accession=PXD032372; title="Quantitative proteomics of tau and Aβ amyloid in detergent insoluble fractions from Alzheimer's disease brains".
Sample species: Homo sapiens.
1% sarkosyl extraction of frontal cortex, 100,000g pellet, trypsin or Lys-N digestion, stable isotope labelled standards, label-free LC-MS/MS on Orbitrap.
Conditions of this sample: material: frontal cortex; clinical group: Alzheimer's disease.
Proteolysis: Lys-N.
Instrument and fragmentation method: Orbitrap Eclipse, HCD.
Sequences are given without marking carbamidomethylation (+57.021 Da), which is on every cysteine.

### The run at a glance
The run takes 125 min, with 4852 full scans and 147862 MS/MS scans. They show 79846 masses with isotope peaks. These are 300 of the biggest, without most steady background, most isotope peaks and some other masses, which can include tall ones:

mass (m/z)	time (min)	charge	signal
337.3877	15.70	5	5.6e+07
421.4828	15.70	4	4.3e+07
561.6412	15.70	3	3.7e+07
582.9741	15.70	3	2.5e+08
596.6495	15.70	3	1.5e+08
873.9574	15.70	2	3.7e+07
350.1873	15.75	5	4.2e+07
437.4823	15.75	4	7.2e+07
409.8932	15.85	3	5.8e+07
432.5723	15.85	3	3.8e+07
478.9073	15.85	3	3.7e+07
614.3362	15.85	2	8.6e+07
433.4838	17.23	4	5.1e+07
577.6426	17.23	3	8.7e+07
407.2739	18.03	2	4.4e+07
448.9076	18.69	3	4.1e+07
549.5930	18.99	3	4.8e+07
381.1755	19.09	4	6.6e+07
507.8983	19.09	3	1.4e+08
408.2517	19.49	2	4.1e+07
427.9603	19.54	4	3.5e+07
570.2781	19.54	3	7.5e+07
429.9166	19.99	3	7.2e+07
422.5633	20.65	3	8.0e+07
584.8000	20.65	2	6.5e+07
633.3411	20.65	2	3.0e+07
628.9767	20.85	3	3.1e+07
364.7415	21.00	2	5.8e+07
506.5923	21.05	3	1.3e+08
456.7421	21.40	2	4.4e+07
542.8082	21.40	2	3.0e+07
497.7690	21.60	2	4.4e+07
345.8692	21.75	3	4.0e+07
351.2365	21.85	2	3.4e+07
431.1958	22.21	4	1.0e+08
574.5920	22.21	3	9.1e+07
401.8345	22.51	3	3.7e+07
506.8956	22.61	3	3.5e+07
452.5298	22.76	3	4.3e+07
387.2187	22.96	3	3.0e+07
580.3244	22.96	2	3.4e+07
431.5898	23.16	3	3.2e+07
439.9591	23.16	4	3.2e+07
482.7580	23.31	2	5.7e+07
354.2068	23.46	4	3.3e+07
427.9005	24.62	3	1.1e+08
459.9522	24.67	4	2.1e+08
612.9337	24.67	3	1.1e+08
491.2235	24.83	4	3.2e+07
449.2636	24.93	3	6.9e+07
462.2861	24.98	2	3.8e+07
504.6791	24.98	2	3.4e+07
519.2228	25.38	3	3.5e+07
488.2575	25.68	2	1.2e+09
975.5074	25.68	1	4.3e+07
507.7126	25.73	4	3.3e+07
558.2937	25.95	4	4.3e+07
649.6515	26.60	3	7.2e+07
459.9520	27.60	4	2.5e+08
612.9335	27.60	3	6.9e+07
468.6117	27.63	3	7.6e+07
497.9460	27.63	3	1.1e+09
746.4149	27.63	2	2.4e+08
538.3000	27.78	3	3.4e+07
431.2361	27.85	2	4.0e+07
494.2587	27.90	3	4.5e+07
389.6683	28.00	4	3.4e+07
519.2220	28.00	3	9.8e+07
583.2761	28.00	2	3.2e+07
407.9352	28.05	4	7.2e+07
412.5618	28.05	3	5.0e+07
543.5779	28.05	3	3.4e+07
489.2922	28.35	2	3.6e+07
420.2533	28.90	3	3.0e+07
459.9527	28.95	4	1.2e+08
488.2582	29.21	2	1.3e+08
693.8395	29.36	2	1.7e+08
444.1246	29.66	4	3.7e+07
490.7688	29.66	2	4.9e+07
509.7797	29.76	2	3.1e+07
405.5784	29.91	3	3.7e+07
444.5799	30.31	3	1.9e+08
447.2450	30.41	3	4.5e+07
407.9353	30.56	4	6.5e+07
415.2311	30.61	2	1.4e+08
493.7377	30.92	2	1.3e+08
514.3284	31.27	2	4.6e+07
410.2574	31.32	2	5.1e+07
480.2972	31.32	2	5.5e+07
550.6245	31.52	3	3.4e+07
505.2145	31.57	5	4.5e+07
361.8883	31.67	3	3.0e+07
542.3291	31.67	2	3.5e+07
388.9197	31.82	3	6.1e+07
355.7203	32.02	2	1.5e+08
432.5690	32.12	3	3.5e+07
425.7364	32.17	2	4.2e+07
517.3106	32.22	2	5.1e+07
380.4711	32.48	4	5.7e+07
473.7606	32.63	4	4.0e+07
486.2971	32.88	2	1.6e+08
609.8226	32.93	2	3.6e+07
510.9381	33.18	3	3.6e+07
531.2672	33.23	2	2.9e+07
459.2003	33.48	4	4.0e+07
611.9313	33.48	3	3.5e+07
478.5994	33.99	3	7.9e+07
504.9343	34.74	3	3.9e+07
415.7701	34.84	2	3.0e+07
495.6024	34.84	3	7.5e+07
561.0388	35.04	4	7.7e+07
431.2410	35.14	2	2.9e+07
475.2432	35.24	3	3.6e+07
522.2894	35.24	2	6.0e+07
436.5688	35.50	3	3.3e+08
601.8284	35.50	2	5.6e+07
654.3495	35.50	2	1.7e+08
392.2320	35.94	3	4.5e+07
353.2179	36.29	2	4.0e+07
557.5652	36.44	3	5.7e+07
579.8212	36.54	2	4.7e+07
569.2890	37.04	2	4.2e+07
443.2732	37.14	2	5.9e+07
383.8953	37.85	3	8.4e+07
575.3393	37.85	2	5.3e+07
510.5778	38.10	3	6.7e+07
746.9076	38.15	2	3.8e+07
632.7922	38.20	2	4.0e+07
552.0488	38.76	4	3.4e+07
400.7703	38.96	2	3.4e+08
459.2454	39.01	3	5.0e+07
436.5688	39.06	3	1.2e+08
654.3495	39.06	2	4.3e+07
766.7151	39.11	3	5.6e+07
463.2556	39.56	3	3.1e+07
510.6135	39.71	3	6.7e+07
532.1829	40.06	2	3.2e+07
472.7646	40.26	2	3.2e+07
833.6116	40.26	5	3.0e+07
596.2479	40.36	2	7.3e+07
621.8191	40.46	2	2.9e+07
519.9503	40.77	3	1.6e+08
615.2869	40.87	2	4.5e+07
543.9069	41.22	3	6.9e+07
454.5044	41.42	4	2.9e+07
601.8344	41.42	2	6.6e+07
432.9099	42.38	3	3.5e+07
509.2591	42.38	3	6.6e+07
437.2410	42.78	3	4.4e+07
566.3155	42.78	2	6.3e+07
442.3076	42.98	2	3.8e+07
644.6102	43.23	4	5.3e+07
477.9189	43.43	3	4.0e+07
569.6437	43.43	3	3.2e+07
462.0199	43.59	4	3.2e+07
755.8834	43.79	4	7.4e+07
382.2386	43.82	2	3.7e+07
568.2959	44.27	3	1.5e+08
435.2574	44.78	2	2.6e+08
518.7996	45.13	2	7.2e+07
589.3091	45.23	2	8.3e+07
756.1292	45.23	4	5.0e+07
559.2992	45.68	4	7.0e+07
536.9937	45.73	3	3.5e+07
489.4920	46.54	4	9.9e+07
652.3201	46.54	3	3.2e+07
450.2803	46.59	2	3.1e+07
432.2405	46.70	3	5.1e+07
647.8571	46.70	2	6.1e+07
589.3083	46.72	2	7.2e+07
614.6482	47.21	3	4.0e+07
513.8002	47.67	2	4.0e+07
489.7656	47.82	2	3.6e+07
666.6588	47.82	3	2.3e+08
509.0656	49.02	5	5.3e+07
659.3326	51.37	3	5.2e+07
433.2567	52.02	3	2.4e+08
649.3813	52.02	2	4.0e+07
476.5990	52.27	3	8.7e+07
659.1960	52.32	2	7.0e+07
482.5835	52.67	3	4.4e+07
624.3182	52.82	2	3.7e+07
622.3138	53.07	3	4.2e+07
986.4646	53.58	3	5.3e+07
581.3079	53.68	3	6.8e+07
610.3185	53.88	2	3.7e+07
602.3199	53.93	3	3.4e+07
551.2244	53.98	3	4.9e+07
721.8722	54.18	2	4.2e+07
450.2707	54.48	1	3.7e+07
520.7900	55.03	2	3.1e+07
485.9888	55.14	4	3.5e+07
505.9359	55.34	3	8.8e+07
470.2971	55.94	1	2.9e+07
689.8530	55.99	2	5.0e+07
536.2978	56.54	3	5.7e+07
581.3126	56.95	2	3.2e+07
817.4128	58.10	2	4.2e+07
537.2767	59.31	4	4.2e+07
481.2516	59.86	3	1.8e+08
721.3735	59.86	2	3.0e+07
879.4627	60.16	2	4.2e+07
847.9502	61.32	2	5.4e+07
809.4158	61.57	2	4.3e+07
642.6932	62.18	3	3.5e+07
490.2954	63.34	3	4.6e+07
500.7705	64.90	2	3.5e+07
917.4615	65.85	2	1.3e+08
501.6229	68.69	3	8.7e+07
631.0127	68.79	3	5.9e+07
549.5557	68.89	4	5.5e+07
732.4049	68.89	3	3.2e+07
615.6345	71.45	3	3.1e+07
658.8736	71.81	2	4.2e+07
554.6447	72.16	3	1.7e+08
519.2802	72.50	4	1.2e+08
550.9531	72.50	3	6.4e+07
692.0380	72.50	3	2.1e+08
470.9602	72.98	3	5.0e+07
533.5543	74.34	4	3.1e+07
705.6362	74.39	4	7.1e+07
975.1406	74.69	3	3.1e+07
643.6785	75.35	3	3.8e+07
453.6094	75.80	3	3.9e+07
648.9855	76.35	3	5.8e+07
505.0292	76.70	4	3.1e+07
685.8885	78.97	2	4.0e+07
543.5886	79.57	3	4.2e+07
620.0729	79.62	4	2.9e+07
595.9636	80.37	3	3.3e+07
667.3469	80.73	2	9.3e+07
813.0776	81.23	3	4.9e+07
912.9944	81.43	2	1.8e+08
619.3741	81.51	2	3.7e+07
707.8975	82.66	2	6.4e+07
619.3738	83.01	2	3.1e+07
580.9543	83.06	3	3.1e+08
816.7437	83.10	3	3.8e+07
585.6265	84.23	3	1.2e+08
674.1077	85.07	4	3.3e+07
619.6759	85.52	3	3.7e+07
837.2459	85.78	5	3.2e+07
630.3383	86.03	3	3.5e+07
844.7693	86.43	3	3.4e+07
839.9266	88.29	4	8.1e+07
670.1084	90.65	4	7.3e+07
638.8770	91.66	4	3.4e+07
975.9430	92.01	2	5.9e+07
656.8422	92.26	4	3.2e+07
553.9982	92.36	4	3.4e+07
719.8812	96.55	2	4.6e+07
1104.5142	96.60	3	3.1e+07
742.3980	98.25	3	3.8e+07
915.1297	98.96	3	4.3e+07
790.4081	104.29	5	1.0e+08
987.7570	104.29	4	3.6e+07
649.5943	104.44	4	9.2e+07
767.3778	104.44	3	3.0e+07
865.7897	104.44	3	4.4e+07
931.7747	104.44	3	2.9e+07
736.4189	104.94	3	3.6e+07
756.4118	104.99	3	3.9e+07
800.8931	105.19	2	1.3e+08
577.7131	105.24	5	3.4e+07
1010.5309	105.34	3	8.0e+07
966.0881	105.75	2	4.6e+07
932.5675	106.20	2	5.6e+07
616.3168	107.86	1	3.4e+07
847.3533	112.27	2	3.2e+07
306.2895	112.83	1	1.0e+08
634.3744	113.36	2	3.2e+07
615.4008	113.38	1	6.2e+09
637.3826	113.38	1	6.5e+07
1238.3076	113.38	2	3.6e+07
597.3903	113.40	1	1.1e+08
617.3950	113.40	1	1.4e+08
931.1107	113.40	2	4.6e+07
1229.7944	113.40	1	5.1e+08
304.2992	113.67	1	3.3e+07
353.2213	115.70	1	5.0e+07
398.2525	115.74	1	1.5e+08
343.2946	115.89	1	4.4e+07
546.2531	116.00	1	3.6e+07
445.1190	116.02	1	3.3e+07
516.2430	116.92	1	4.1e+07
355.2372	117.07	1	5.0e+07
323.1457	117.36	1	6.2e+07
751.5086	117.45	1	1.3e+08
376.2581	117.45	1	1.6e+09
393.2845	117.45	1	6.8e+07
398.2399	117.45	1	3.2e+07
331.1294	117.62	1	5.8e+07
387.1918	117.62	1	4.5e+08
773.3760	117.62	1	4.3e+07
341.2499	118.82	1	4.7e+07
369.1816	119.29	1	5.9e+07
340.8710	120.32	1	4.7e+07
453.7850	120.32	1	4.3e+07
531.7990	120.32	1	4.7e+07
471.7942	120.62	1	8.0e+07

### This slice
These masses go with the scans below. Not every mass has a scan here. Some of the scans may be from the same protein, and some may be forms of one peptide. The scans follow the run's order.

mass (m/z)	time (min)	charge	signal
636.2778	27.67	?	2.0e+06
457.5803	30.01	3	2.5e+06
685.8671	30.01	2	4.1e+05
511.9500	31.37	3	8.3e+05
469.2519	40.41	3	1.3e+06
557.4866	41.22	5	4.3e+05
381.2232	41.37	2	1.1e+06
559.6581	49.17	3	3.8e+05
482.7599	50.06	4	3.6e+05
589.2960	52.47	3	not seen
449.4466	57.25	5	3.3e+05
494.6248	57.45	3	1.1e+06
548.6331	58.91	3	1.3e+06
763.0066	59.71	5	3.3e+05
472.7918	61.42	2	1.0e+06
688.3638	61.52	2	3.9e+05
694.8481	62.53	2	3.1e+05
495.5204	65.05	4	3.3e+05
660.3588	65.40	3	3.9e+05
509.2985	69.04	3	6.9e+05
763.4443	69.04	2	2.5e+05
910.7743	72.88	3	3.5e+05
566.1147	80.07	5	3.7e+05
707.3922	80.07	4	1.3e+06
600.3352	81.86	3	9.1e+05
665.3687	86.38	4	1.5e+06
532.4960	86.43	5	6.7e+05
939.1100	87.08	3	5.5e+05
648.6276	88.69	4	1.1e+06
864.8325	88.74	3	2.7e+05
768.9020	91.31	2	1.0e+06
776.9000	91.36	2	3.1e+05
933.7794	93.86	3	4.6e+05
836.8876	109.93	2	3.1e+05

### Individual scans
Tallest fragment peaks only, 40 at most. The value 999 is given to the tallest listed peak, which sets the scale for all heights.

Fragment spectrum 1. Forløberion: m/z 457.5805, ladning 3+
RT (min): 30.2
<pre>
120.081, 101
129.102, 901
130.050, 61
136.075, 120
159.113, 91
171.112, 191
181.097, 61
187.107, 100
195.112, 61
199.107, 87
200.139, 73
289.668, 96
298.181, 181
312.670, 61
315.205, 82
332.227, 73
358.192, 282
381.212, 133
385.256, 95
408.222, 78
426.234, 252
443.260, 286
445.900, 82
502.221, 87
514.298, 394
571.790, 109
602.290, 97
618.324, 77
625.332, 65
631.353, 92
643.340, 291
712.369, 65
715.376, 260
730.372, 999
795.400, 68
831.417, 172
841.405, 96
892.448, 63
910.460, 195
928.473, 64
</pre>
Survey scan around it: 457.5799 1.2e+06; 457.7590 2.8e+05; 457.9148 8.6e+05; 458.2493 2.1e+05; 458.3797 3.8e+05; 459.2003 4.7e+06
Peptide matches:
  KSVQPTSEERIP (99%)
Source protein: Septin-9 (SEPTIN9, Q9UHD8)
Identified fragments: {"y3": 385.256, "y4": 514.298, "y5": 643.340, "y6": 730.372, "y7": 831.417, "y8": 928.473, "b3": 315.205, "b4": 443.260, "b10++": 571.790, "y5-H2O": 625.332, "y6-H2O": 712.369, "y8-H2O": 910.460, "b2-NH3": 199.107, "b4-NH3": 426.234, "b6-NH3++": 312.670, "int SV-CO": 159.113, "int SV": 187.107, "int SEER": 502.221}

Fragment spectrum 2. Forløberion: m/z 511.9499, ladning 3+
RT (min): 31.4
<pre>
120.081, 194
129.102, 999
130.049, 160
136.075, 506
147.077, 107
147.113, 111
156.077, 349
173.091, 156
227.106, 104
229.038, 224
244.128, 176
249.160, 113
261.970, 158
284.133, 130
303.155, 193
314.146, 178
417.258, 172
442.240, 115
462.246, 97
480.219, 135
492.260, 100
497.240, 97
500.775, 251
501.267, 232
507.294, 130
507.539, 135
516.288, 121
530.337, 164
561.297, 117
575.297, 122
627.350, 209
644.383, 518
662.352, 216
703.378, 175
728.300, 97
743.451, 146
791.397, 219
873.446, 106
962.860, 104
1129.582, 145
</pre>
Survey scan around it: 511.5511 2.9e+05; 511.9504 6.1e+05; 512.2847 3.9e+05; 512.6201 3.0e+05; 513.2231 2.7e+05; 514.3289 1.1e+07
Peptide matches:
  KYLQEEVNINRK (99%)
Source protein: Septin-9 (SEPTIN9, Q9UHD8)
Identified fragments: {"y1": 147.113, "y3": 417.258, "y4": 530.337, "y5": 644.383, "y6": 743.451, "y8++": 501.267, "y9": 1129.582, "y11++": 703.378, "b5": 662.352, "b6": 791.397, "y1-H2O": 129.102, "y5-NH3": 627.350, "y8-H2O++": 492.260, "b4-NH3": 516.288, "b7-NH3": 873.446, "Y immonium": 136.075}

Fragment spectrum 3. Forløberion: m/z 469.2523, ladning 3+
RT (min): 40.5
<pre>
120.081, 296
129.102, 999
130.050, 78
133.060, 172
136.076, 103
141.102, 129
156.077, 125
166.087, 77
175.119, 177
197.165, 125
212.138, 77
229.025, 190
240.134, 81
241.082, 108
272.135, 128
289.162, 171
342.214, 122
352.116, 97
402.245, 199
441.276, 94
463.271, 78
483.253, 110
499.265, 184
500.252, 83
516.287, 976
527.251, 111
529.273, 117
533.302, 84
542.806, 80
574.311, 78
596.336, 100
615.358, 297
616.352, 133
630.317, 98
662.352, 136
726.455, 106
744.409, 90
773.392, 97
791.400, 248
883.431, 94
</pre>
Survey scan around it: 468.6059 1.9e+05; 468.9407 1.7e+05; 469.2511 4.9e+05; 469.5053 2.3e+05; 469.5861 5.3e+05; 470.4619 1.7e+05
Compared with scan 2, this peptide measures about 128.09 Da lighter. Shared peaks include scan 2's b5 and b6. Moved by the same mass: that scan's y3 to 289.162 (y2 here), y4 to 402.245 (y3 here), y5 to 516.287 (y4 here), y6 to 615.358 (y5 here).
Peptide matches:
  KYLQEEVNINR (99%)
Source protein: Septin-9 (SEPTIN9, Q9UHD8)
Identified fragments: {"y1": 175.119, "y2": 289.162, "y3": 402.245, "y4": 516.287, "y5": 615.358, "y6": 744.409, "b4": 533.302, "b5": 662.352, "b6": 791.400, "y2-NH3": 272.135, "y4-NH3": 499.265, "y10-H2O++": 630.317, "b6-H2O": 773.392, "Y immonium": 136.076}

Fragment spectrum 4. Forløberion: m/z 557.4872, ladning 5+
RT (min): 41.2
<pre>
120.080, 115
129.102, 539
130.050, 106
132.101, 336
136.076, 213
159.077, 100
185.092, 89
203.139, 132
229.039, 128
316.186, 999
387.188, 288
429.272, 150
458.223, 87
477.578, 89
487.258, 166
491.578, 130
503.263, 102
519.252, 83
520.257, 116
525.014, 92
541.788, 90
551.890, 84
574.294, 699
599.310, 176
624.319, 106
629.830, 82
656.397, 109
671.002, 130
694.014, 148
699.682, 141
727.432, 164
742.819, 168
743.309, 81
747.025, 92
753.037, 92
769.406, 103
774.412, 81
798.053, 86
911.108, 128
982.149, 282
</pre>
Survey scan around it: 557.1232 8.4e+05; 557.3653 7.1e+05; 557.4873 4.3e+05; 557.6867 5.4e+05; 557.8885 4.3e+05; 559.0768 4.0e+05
Peptide matches:
  KFQDLGVKN(+0.98)SEPSARHVDSLSQRSP (75%)
Source protein: Septin-9 (SEPTIN9, Q9UHD8), if the peptide is right
Identified fragments: {"y4": 487.258, "y5": 574.294, "y7": 774.412, "b4": 519.252, "b11++": 624.319, "b16+++": 599.310, "b19+++": 699.682, "y2-H2O": 185.092, "F immonium": 120.080}

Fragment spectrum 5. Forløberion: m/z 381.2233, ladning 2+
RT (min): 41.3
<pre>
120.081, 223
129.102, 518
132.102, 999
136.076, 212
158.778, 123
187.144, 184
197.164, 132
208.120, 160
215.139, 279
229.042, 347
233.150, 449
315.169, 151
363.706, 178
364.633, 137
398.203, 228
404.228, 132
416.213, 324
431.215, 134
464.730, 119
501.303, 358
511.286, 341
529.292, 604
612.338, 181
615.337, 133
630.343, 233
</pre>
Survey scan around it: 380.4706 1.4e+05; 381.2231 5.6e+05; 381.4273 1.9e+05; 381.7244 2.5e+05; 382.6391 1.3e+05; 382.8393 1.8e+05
Peptide matches:
  KADTLTL (80%)
Source protein: Septin-9 (SEPTIN9, Q9UHD8) (or a close relative), if the peptide is right
Identified fragments: {"y1": 132.102, "y2": 233.150, "b3": 315.169, "b4": 416.213, "b5": 529.292, "b6": 630.343, "y2-H2O": 215.139, "y6-H2O": 615.337, "b4-H2O": 398.203, "b5-H2O": 511.286, "b6-H2O": 612.338, "a5": 501.303, "int DTLT": 431.215}

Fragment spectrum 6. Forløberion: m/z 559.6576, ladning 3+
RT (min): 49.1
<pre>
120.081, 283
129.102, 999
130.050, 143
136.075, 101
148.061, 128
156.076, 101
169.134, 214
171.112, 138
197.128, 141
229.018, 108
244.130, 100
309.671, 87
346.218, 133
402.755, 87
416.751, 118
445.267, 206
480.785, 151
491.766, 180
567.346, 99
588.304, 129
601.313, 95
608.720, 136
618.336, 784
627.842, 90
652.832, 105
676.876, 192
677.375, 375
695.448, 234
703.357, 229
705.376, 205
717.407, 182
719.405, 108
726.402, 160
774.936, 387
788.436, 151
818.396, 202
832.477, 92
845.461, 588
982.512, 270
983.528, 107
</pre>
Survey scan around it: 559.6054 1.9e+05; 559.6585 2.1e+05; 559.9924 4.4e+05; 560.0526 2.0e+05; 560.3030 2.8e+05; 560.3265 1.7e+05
Peptide matches:
  KPVVSALHGAVPARFQ (99%)
Source protein: Glutamate receptor ionotropic, NMDA 2B (GRIN2B, Q13224)
Identified fragments: {"y5": 618.336, "y5++": 309.671, "y6": 717.407, "y7": 788.436, "y8": 845.461, "y9": 982.512, "y9++": 491.766, "y13++": 676.876, "y14++": 726.402, "y15++": 774.936, "b7": 695.448, "b8++": 416.751, "b9++": 445.267, "b10++": 480.785, "y1-NH3": 130.050, "y5-NH3": 601.313, "int PV-CO": 169.134, "int AV": 171.112, "int PV": 197.128, "int PVVSAL": 567.346, "F immonium": 120.081}

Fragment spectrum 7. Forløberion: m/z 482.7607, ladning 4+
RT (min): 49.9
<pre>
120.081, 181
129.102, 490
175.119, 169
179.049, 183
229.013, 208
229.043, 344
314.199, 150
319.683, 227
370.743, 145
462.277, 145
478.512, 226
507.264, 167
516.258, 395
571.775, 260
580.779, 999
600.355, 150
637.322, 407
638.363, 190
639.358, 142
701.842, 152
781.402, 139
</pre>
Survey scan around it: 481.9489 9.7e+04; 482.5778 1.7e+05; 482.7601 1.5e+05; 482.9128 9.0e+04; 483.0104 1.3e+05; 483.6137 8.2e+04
Peptide matches:
  KRLQEIEELEREAER (90%)
Source protein: SRSF protein kinase 2 (SRPK2, P78362)
Identified fragments: {"y1": 175.119, "y8++": 516.258, "y9++": 580.779, "y10++": 637.322, "y11++": 701.842, "y9-H2O++": 571.775, "b5-NH3": 638.363, "b5-NH3++": 319.683}

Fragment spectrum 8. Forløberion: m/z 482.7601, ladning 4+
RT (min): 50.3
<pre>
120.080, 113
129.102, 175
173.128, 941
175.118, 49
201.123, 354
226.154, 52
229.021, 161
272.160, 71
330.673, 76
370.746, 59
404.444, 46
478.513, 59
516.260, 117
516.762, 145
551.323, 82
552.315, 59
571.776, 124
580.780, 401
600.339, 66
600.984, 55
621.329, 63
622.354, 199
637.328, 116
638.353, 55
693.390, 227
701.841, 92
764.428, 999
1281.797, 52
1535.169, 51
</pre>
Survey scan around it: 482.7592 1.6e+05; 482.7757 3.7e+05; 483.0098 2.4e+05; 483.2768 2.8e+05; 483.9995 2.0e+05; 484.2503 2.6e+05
Same precursor as scan 7 and at about the same time. Recurring here: that scan's y1, y8++, y9++, y10++ and y11++.
Peptide matches:
  KRLQEIEELEREAER (90%)
Source protein: SRSF protein kinase 2 (SRPK2, P78362)
Identified fragments: {"y1": 175.118, "y5++": 330.673, "y8++": 516.260, "y9++": 580.780, "y10++": 637.328, "y11++": 701.841, "y9-H2O++": 571.776, "b5-NH3": 638.353, "y8++ isotope": 516.762}

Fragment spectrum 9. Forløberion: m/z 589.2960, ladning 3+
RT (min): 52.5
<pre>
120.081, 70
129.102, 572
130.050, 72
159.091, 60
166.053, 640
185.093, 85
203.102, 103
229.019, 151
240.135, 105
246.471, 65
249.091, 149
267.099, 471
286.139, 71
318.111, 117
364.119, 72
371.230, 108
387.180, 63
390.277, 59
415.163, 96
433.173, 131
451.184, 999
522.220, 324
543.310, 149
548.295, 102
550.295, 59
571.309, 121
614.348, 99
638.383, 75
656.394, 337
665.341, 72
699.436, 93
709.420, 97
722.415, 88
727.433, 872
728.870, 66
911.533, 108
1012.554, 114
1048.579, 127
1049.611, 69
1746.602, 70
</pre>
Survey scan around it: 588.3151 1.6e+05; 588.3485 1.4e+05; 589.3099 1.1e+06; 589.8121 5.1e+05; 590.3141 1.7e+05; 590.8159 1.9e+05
Peptide matches: no peptide assigned
Several fragments fit a peptide of similar m/z: KEITALAPSTM(+15.99)/2 at m/z 589.31, with y1 166.053, y2 267.099, b3 371.230, y4 451.184, y5 522.220, b5 543.310, b6 656.394, b7 727.433

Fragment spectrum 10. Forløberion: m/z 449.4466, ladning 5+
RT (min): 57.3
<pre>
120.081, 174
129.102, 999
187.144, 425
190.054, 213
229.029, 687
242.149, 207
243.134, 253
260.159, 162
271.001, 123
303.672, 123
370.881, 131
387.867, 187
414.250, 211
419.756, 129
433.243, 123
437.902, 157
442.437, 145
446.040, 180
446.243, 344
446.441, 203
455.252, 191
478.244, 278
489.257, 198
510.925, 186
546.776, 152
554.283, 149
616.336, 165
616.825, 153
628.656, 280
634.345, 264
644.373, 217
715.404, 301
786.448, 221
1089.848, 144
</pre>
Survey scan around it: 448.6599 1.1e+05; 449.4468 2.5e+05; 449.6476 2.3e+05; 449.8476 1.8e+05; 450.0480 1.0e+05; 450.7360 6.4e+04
Peptide matches:
  KTIEIKSITHDIEEKGVRM(+15.99) (90%)
Source protein: Septin-9 (SEPTIN9, Q9UHD8)
Identified fragments: {"y4": 478.244, "y5++": 303.672, "y8++": 489.257, "y9++": 546.776, "y13+++": 510.925, "b4-NH3": 455.252, "parent-NH3^5": 446.040, "parent-NH3^5 isotope": 446.243, "parent-NH3^5 2nd isotope": 446.441}

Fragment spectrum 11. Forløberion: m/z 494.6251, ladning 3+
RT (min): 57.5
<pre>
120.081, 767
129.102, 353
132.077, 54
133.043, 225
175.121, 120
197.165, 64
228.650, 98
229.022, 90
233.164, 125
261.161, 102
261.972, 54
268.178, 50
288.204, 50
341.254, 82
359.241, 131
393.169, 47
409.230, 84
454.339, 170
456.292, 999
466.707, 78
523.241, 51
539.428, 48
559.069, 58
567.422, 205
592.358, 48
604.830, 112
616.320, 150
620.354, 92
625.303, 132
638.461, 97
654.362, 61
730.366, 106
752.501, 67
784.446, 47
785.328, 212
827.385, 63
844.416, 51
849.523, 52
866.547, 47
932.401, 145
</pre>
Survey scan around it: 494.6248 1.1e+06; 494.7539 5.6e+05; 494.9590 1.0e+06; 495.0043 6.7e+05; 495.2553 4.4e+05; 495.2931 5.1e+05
Peptide matches:
  KLVILANNCPALR (99%)
Source protein: Large ribosomal subunit protein eL30 (RPL30, P62888)
Identified fragments: {"y1": 175.121, "y2": 288.204, "y3": 359.241, "y4": 456.292, "y4++": 228.650, "y5": 616.320, "y6": 730.366, "y7": 844.416, "b3": 341.254, "b4": 454.339, "b5": 567.422, "b6": 638.461, "b7": 752.501, "b8": 866.547, "y7-NH3": 827.385, "b8-NH3": 849.523, "a5": 539.428, "C(cam) immonium": 133.043}
Looks chimeric with: KRPPSAFFLFCSEHRP/4 at m/z 494.75, with y3 409.230, y5 625.303, b7 784.446, y7 932.401

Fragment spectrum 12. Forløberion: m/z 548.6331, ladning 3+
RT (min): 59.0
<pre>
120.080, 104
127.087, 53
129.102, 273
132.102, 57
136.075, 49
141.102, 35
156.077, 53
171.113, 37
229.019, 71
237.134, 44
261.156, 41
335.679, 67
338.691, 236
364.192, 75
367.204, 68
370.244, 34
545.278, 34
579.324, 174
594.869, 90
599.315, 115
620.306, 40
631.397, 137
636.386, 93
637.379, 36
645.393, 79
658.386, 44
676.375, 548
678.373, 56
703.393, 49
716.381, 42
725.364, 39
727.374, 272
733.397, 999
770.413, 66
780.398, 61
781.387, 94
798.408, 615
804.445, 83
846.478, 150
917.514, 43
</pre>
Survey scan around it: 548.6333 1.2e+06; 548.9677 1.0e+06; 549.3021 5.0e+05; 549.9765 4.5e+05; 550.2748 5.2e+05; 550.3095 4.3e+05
Peptide matches:
  KQVENAGAIGPSRFGL (99%)
Source protein: Septin-9 (SEPTIN9, Q9UHD8)
Identified fragments: {"y1": 132.102, "y5": 579.324, "y6": 676.375, "y6++": 338.691, "y7": 733.397, "y7++": 367.204, "y8": 846.478, "y9": 917.514, "b5": 599.315, "b6++": 335.679, "b7": 727.374, "b7++": 364.192, "b8": 798.408, "y2-H2O": 171.113, "y7-NH3": 716.381, "b2-H2O++": 120.080, "b8-H2O": 780.398, "b8-NH3": 781.387, "a8": 770.413, "int PSRFG": 545.278}

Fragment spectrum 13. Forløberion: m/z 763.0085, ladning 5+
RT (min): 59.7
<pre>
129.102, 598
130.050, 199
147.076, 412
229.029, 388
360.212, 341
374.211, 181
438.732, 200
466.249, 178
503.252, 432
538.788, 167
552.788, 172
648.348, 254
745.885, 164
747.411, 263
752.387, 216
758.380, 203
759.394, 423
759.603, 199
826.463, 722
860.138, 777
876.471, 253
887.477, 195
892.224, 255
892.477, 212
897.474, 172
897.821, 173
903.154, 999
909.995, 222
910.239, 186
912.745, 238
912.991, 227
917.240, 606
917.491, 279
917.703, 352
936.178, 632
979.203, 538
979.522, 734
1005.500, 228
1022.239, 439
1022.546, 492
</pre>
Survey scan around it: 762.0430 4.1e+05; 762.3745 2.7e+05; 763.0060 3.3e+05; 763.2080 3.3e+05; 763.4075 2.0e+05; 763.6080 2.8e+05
Peptide matches:
  KRSFEVEEVETPNSTPPRRVQTPLLRATVASSTQ (60%)
Source protein: Septin-9 (SEPTIN9, Q9UHD8), if the peptide is right
Identified fragments: {"y1": 147.076, "y23+++": 826.463, "y24+++": 860.138, "y25+++": 903.154, "y26+++": 936.178, "y27+++": 979.203, "b5": 648.348, "b6": 747.411, "b6++": 374.211, "b7++": 438.732, "b8": 1005.500, "b8++": 503.252, "b9++": 552.788, "y1-NH3": 130.050, "parent-NH3^5": 759.603}

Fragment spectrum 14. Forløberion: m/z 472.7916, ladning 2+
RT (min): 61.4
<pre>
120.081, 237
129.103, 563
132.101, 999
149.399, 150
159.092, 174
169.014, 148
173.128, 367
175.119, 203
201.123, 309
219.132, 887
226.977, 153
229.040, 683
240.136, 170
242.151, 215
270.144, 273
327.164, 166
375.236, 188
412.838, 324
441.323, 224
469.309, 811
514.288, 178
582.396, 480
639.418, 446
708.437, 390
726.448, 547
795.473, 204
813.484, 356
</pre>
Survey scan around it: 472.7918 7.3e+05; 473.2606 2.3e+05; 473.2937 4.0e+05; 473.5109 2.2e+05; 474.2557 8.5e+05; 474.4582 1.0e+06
Peptide matches:
  KGALVLGSSL (99%)
Source protein: Glycogenin-1 (GYG1, P46976)
Identified fragments: {"y1": 132.101, "y2": 219.132, "b5": 469.309, "b6": 582.396, "b7": 639.418, "b8": 726.448, "b9": 813.484, "y2-H2O": 201.123, "b3-NH3": 240.136, "b8-H2O": 708.437, "b9-H2O": 795.473, "int GAL": 242.151}

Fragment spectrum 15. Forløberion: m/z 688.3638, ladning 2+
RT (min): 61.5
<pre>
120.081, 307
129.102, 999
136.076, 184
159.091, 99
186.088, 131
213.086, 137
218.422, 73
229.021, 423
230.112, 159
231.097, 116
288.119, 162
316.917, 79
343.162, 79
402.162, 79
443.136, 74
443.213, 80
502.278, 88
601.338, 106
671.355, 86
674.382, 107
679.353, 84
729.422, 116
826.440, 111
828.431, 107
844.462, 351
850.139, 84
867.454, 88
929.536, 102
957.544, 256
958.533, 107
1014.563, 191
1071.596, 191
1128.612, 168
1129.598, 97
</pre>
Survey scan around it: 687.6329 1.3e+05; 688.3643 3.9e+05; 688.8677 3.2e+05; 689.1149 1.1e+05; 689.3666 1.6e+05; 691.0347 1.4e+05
Peptide matches:
  KPYIQVDIGGGQT (99%)
Source protein: Endoplasmic reticulum chaperone BiP (HSPA5, P11021)
Identified fragments: {"b6": 729.422, "b7": 844.462, "b8": 957.544, "b9": 1014.563, "b10": 1071.596, "b11": 1128.612, "y2-H2O": 230.112, "y2-NH3": 231.097, "y3-NH3": 288.119, "y5-NH3": 402.162, "b7-H2O": 826.440, "parent-H2O++": 679.353, "int QVD": 343.162, "int PYIQV": 601.338, "Y immonium": 136.076}

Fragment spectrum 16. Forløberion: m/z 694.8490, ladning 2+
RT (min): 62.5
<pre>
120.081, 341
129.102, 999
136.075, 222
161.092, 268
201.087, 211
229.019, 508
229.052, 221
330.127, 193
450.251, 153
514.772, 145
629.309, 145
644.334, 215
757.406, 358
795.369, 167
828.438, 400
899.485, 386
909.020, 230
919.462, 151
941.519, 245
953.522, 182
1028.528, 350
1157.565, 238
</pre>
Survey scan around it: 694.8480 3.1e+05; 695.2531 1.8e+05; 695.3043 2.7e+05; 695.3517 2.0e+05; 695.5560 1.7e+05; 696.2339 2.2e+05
Peptide matches:
  KAEDSLLAAEEAAA (99%)
Source protein: Isoform 6 of Tropomyosin alpha-1 chain (TPM1, P09493-6)
Identified fragments: {"y2": 161.092, "b6": 644.334, "b7": 757.406, "b8": 828.438, "b9": 899.485, "b9++": 450.251, "b10": 1028.528, "b10++": 514.772, "b11": 1157.565}

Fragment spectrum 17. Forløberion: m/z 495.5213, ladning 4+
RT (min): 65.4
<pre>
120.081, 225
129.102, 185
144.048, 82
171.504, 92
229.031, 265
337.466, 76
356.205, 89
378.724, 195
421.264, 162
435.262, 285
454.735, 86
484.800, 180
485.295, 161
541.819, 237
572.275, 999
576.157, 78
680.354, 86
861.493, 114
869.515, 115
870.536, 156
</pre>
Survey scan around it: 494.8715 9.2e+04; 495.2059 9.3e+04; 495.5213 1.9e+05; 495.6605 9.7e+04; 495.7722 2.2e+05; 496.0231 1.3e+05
Peptide matches:
  KTRAADLLVNPLDPRNAD (90%)
Source protein: SRSF protein kinase 2 (SRPK2, P78362)
Identified fragments: {"y5": 572.275, "b7++": 378.724, "b8": 869.515, "b8++": 435.262, "b9++": 484.800, "b10++": 541.819}

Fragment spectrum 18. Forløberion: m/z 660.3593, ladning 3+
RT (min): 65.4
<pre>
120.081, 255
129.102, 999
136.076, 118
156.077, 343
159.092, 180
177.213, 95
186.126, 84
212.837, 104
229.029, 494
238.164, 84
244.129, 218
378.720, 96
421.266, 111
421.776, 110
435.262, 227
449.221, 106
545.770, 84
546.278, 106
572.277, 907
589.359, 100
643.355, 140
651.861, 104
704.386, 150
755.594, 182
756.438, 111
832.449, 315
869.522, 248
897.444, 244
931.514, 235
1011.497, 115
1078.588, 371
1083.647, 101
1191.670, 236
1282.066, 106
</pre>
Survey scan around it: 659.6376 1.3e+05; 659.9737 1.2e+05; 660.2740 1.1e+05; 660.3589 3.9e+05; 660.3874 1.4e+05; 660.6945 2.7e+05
The same neutral mass as scan 17, in a different charge state and at about the same time. The peaks in common include that scan's b7++, b8, b8++ and y5.
Peptide matches:
  KTRAADLLVNPLDPRNAD (90%)
Source protein: SRSF protein kinase 2 (SRPK2, P78362)
Identified fragments: {"y5": 572.277, "y8": 897.444, "y8++": 449.221, "y9": 1011.497, "b6": 643.355, "b7": 756.438, "b7++": 378.720, "b8": 869.522, "b8++": 435.262}

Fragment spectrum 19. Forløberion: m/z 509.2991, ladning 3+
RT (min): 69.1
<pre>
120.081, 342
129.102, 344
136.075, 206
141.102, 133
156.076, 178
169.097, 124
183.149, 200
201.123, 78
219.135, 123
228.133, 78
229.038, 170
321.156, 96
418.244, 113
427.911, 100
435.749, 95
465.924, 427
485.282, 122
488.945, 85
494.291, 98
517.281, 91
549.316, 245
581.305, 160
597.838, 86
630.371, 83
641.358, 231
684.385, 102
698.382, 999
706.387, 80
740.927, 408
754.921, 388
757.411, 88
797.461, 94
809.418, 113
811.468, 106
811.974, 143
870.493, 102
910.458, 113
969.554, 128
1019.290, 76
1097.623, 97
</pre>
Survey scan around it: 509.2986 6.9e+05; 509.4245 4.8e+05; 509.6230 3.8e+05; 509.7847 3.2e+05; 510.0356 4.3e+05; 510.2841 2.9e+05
Peptide matches:
  KKELEEIVQPIIS (99%)
Source protein: Endoplasmic reticulum chaperone BiP (HSPA5, P11021)
Identified fragments: {"y2": 219.135, "b2++": 129.102, "b6": 757.411, "b7": 870.493, "b7++": 435.749, "b8": 969.554, "b8++": 485.282, "b9": 1097.623, "b9++": 549.316, "b10++": 597.838, "y2-H2O": 201.123}

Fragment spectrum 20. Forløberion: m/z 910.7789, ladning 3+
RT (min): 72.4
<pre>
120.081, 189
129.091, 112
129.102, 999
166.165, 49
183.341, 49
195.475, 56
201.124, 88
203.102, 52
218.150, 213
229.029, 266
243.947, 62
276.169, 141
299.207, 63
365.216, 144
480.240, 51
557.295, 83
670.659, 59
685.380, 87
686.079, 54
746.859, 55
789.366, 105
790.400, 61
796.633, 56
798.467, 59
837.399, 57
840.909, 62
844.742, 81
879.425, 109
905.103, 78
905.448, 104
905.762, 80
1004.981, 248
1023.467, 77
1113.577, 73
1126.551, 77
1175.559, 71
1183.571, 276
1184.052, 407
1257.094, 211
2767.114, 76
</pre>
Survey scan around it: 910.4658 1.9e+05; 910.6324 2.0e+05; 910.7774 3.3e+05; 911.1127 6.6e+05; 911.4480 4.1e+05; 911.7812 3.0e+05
Peptide matches:
  KAVEEKIEWLESHQDADIEDFKA (99%)
Source protein: Endoplasmic reticulum chaperone BiP (HSPA5, P11021)
Identified fragments: {"y2": 218.150, "y3": 365.216, "y4": 480.240, "y7": 837.399, "y9": 1023.467, "b3": 299.207, "b5": 557.295, "b6": 685.380, "b7": 798.467, "b9": 1113.577, "b13++": 790.400, "b17++": 1004.981, "b20++": 1183.571, "b21++": 1257.094, "y2-NH3": 201.124, "parent-NH3+++": 905.103, "F immonium": 120.081}

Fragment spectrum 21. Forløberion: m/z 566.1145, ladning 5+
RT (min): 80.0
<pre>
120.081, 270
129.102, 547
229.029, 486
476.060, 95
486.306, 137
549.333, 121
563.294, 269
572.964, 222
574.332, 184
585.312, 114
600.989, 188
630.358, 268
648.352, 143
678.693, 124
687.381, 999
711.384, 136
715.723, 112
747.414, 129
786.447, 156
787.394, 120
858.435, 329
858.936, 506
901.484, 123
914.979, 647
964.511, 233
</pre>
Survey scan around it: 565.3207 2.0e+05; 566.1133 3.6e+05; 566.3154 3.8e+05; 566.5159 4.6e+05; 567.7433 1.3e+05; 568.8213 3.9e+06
Peptide matches:
  KVLEDSDLKKSDIDEIVLVGGSTRIP (90%)
Source protein: Endoplasmic reticulum chaperone BiP (HSPA5, P11021)
Identified fragments: {"y4": 486.306, "y6": 630.358, "y7": 687.381, "y8": 786.447, "b7": 787.394, "b15++": 858.435, "b16++": 914.979, "b17++": 964.511, "b15++ isotope": 858.936}

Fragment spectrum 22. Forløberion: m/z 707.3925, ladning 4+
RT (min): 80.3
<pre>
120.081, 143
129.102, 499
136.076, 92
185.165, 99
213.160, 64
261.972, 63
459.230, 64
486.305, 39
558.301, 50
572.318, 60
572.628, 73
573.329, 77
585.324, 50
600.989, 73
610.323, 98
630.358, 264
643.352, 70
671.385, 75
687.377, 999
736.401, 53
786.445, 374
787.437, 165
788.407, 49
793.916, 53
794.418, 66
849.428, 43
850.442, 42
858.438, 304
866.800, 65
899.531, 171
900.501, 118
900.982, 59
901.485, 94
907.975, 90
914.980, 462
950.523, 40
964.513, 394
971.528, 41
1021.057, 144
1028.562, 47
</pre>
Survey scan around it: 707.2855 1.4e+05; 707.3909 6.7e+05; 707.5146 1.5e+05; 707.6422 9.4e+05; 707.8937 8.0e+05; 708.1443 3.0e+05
The same neutral mass as scan 21, at another charge and at about the same time. The peaks in common include that scan's b15++, b16++, b17++, y4, y6, y7 and y8.
Peptide matches:
  KVLEDSDLKKSDIDEIVLVGGSTRIP (99%)
Source protein: Endoplasmic reticulum chaperone BiP (HSPA5, P11021)
Identified fragments: {"y4": 486.305, "y6": 630.358, "y7": 687.377, "y8": 786.445, "y9": 899.531, "b5": 585.324, "b9": 1028.562, "b13++": 736.401, "b14++": 793.916, "b15++": 858.438, "b15+++": 572.628, "b16++": 914.980, "b16+++": 610.323, "b17++": 964.513, "b17+++": 643.352, "b18++": 1021.057, "b24+++": 866.800, "b15-H2O++": 849.428, "int VL-CO": 185.165, "int VL": 213.160, "b14++ isotope": 794.418}

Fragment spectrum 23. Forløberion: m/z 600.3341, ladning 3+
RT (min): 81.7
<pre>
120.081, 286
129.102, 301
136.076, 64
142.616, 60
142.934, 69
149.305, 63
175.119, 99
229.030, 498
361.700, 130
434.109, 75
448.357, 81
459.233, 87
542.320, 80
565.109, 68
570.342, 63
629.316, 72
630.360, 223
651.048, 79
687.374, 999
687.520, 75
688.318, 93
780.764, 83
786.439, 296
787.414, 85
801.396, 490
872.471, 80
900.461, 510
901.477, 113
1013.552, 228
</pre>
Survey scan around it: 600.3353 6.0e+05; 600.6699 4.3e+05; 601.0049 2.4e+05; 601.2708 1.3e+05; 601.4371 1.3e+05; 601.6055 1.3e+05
Against scan 21, this peptide measures about 1027.56 Da lighter. Recurring here: scan 21's y6, y7 and y8.
Peptide matches:
  KSDIDEIVLVGGSTRIP (90%)
Source protein: Endoplasmic reticulum chaperone BiP (HSPA5, P11021)
Identified fragments: {"y6": 630.360, "y7": 687.374, "y8": 786.439, "b6": 688.318, "b7": 801.396, "b8": 900.461, "b9": 1013.552, "a8": 872.471}

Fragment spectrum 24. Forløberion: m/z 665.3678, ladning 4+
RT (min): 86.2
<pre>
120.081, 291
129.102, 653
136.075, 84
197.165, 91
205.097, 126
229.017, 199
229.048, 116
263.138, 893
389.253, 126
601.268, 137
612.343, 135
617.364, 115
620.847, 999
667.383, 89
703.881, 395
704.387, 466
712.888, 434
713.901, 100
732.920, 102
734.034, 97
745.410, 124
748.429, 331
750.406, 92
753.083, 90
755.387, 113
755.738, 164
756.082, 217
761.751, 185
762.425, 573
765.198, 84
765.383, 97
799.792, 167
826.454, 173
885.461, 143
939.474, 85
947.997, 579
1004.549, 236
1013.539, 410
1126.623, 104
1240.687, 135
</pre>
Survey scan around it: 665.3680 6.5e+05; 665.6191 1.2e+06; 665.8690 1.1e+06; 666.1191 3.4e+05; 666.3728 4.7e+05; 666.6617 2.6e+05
Peptide matches:
  KRLIGRTWNDPSVQQDIKFLPF (90%)
Source protein: Endoplasmic reticulum chaperone BiP (HSPA5, P11021)
Identified fragments: {"y2": 263.138, "b10": 1240.687, "b10++": 620.847, "b12++": 712.888, "b13++": 762.425, "b14++": 826.454, "b16++": 947.997, "b17++": 1004.549, "b19+++": 761.751, "b10-NH3++": 612.343, "b12-H2O++": 703.881, "b16-NH3++": 939.474, "int IKF": 389.253, "F immonium": 120.081, "b12-H2O++ isotope": 704.387}

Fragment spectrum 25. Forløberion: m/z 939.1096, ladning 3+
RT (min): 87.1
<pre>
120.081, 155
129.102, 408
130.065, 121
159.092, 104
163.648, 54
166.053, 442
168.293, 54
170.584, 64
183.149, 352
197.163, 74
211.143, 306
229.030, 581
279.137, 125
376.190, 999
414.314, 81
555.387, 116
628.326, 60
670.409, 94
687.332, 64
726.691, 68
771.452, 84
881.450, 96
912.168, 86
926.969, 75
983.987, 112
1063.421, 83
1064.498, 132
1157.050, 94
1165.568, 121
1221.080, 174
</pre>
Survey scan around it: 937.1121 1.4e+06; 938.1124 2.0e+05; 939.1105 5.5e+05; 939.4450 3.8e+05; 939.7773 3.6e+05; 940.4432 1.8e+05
Peptide matches:
  KLTVIDTPGFGDHINNENCWQPIM(+15.99) (90%)
Source protein: Septin-9 (SEPTIN9, Q9UHD8)
Identified fragments: {"y1": 166.053, "y2": 279.137, "y3": 376.190, "b5": 555.387, "b6": 670.409, "b7": 771.452, "F immonium": 120.081, "W immonium": 159.092}

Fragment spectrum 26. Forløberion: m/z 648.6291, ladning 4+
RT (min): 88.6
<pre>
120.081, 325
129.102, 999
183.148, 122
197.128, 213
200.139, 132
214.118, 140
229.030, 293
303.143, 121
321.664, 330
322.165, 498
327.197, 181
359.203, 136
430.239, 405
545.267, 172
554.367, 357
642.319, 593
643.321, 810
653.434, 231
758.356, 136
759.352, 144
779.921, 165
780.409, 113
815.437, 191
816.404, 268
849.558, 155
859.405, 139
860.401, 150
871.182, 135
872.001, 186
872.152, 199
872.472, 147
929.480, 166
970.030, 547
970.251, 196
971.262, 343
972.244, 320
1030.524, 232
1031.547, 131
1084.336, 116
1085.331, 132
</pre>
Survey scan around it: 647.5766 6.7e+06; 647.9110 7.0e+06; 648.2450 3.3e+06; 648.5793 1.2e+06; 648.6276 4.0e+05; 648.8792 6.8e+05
Peptide matches:
  KVVNIVPVIAKADTLTLEERVHF (90%)
Source protein: Septin-9 (SEPTIN9, Q9UHD8)
Identified fragments: {"y2": 303.143, "y6": 816.404, "y7": 929.480, "y8": 1030.524, "y13++": 779.921, "y14++": 815.437, "y17++": 970.030, "b5": 554.367, "b6": 653.434, "b8": 849.558, "F immonium": 120.081}

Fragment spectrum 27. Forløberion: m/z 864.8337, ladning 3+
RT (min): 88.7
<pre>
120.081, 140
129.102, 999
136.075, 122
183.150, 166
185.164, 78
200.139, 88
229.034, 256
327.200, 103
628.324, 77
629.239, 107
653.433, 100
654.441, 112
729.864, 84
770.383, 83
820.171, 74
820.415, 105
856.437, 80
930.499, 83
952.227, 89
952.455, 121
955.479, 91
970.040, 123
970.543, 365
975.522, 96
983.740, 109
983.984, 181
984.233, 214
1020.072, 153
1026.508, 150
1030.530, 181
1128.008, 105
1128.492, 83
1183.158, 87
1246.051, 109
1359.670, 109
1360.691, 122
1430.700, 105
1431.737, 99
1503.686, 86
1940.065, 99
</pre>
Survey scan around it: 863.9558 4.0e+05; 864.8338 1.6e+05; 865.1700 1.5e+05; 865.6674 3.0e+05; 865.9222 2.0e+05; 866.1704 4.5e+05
Peptide matches:
  KVVNIVPVIAKADTLTLEERVHF isolated at M+1 (60%)
Source protein: Septin-9 (SEPTIN9, Q9UHD8), if the peptide is right
Identified fragments: {"y8": 1030.530, "y11": 1359.670, "y12": 1430.700, "y17++": 970.040, "b6": 653.433, "F immonium": 120.081, "b6 isotope": 654.441, "y17++ isotope": 970.543}

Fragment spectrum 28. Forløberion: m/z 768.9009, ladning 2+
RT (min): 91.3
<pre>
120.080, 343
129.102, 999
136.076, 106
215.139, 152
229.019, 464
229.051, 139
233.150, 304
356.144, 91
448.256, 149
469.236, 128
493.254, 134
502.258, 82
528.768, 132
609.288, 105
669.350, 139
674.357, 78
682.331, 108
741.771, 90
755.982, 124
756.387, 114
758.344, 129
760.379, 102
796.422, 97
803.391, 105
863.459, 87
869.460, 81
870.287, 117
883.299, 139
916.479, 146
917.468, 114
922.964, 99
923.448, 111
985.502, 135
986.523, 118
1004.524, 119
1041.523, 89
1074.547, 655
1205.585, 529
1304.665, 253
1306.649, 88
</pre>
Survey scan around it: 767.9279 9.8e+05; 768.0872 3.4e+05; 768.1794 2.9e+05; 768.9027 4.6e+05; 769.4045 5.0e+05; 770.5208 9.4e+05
Peptide matches:
  KTFAPEEISAMVLT (99%)
Source protein: Endoplasmic reticulum chaperone BiP (HSPA5, P11021)
Identified fragments: {"y2": 233.150, "y8": 863.459, "b4": 448.256, "b6": 674.357, "b7": 803.391, "b8": 916.479, "b9++": 502.258, "b10": 1074.547, "b11": 1205.585, "b12": 1304.665, "y2-H2O": 215.139, "b9-H2O": 985.502, "b9-H2O++": 493.254, "b10-H2O++": 528.768, "parent-NH3++": 760.379, "int PEE": 356.144, "F immonium": 120.080}

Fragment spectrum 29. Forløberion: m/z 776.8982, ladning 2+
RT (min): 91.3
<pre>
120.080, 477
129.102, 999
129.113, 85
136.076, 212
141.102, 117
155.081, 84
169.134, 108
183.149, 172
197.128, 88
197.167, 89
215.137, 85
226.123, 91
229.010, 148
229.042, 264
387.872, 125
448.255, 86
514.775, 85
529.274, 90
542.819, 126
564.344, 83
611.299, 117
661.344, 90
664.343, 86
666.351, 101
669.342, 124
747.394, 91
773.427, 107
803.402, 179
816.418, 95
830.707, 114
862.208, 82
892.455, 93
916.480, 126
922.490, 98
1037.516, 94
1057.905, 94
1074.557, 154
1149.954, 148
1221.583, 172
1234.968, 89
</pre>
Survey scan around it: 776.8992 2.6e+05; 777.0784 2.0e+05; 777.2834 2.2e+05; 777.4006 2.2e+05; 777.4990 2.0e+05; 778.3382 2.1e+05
Against scan 28, the neutral mass is about 15.99 Da heavier. Recurring here: that scan's b4, b7, b8 and b10. Moved by the same mass: that scan's b11 to 1221.583.
Peptide matches:
  KTFAPEEISAM(+15.99)VLT (90%)
Source protein: Endoplasmic reticulum chaperone BiP (HSPA5, P11021)
Identified fragments: {"b4": 448.255, "b7": 803.402, "b8": 916.480, "b10": 1074.557, "b11": 1221.583, "b11++": 611.299, "y2-H2O": 215.137, "b10-NH3++": 529.274, "F immonium": 120.080}

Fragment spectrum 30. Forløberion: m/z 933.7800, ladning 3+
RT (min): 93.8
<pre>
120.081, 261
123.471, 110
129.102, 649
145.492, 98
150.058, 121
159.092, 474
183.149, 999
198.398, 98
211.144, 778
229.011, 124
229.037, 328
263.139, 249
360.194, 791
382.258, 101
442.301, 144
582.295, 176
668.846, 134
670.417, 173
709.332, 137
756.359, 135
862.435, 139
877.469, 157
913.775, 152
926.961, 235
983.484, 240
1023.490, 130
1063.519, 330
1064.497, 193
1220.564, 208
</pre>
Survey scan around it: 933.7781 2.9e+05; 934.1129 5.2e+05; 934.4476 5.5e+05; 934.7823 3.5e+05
Peptide matches:
  KLTVIDTPGFGDHINNENCWQPIM (90%)
Source protein: Septin-9 (SEPTIN9, Q9UHD8)
Identified fragments: {"y1": 150.058, "y2": 263.139, "y3": 360.194, "b4": 442.301, "b6": 670.417, "b18++": 983.484, "b21++": 1220.564, "F immonium": 120.081, "W immonium": 159.092}

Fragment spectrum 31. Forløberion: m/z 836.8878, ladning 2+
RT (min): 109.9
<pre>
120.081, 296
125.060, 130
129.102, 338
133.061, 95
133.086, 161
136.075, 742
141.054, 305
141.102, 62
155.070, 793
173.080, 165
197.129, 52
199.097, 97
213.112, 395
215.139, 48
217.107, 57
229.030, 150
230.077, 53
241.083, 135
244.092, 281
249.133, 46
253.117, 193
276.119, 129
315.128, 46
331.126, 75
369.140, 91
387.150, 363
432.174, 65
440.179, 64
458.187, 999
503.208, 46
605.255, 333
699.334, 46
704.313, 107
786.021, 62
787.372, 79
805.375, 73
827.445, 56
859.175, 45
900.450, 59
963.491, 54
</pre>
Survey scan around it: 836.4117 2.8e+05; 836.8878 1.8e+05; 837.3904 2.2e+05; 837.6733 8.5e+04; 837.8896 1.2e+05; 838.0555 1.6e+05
Peptide matches:
  (+42.01)-TDQAFVTLTTNDAYA (90%)
Source protein: Glycogenin-1 (GYG1, P46976)
Identified fragments: {"y2": 253.117, "b3": 387.150, "b4": 458.187, "b5": 605.255, "b7": 805.375, "b2-H2O": 241.083, "b3-H2O": 369.140, "b4-H2O": 440.179, "b8-H2O": 900.450, "int TL-H2O": 197.129, "int TL": 215.139, "int ND": 230.077, "int DQ": 244.092, "int DQA": 315.128, "int TND": 331.126, "int TTND": 432.174, "F immonium": 120.081, "Y immonium": 136.075}

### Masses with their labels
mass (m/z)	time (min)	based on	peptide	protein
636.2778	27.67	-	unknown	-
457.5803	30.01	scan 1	KSVQPTSEERIP	SEPTIN9
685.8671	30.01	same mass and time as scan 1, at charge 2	KSVQPTSEERIP	SEPTIN9
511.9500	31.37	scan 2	KYLQEEVNINRK	SEPTIN9
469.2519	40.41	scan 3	KYLQEEVNINR	SEPTIN9
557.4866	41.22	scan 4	KFQDLGVKN(+0.98)SEPSARHVDSLSQRSP (uncertain)	SEPTIN9, if the peptide is right
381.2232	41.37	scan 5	KADTLTL (uncertain)	SEPTIN9 (or a close relative), if the peptide is right
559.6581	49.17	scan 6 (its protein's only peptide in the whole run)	KPVVSALHGAVPARFQ	GRIN2B (rests on one peptide)
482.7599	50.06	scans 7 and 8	KRLQEIEELEREAER	SRPK2
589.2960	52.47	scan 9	unknown	-
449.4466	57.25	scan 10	KTIEIKSITHDIEEKGVRM(+15.99)	SEPTIN9
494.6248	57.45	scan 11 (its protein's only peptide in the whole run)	KLVILANNCPALR	RPL30 (rests on one peptide)
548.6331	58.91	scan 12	KQVENAGAIGPSRFGL	SEPTIN9
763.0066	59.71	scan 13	KRSFEVEEVETPNSTPPRRVQTPLLRATVASSTQ (uncertain)	SEPTIN9, if the peptide is right
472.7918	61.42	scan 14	KGALVLGSSL	GYG1
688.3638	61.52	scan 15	KPYIQVDIGGGQT	HSPA5
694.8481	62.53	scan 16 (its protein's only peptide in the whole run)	KAEDSLLAAEEAAA	TPM1 (rests on one peptide)
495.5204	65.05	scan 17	KTRAADLLVNPLDPRNAD	SRPK2
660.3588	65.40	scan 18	KTRAADLLVNPLDPRNAD	SRPK2
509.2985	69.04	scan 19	KKELEEIVQPIIS	HSPA5
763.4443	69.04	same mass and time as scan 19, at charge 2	KKELEEIVQPIIS	HSPA5
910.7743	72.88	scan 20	KAVEEKIEWLESHQDADIEDFKA	HSPA5
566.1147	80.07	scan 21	KVLEDSDLKKSDIDEIVLVGGSTRIP	HSPA5
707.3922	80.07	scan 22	KVLEDSDLKKSDIDEIVLVGGSTRIP	HSPA5
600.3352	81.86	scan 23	KSDIDEIVLVGGSTRIP	HSPA5
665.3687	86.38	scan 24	KRLIGRTWNDPSVQQDIKFLPF	HSPA5
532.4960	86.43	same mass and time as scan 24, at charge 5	KRLIGRTWNDPSVQQDIKFLPF	HSPA5
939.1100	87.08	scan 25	KLTVIDTPGFGDHINNENCWQPIM(+15.99)	SEPTIN9
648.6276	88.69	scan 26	KVVNIVPVIAKADTLTLEERVHF	SEPTIN9
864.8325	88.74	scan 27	KVVNIVPVIAKADTLTLEERVHF isolated at M+1 (uncertain)	SEPTIN9, if the peptide is right
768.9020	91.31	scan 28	KTFAPEEISAMVLT	HSPA5
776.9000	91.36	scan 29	KTFAPEEISAM(+15.99)VLT	HSPA5
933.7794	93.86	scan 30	KLTVIDTPGFGDHINNENCWQPIM	SEPTIN9
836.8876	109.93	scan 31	(+42.01)-TDQAFVTLTTNDAYA	GYG1

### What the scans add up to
- Scans 1, 2, 3, 10, 12, 25, 26 and 30: 7 peptides of Septin-9 (SEPTIN9, Q9UHD8). These scans cover residues 117-132, 326-380, 389-400 and 435-457 of its 586 residues. Scans 4, 5, 13 and 27 may belong here too.
- Scans 7, 8, 17 and 18: 2 peptides of SRSF protein kinase 2 (SRPK2, P78362). These scans cover residues 285-299 and 505-522 of its 688 residues.
- Scans 14 and 31: 2 peptides of Glycogenin-1 (GYG1, P46976). These scans cover residues 2-26 of its 350 residues.
- Scans 15, 19, 20, 21, 22, 23, 24, 28 and 29: 7 peptides of Endoplasmic reticulum chaperone BiP (HSPA5, P11021). These scans cover residues 96-117, 125-151, 344-369, 596-618 and 620-632 of its 654 residues.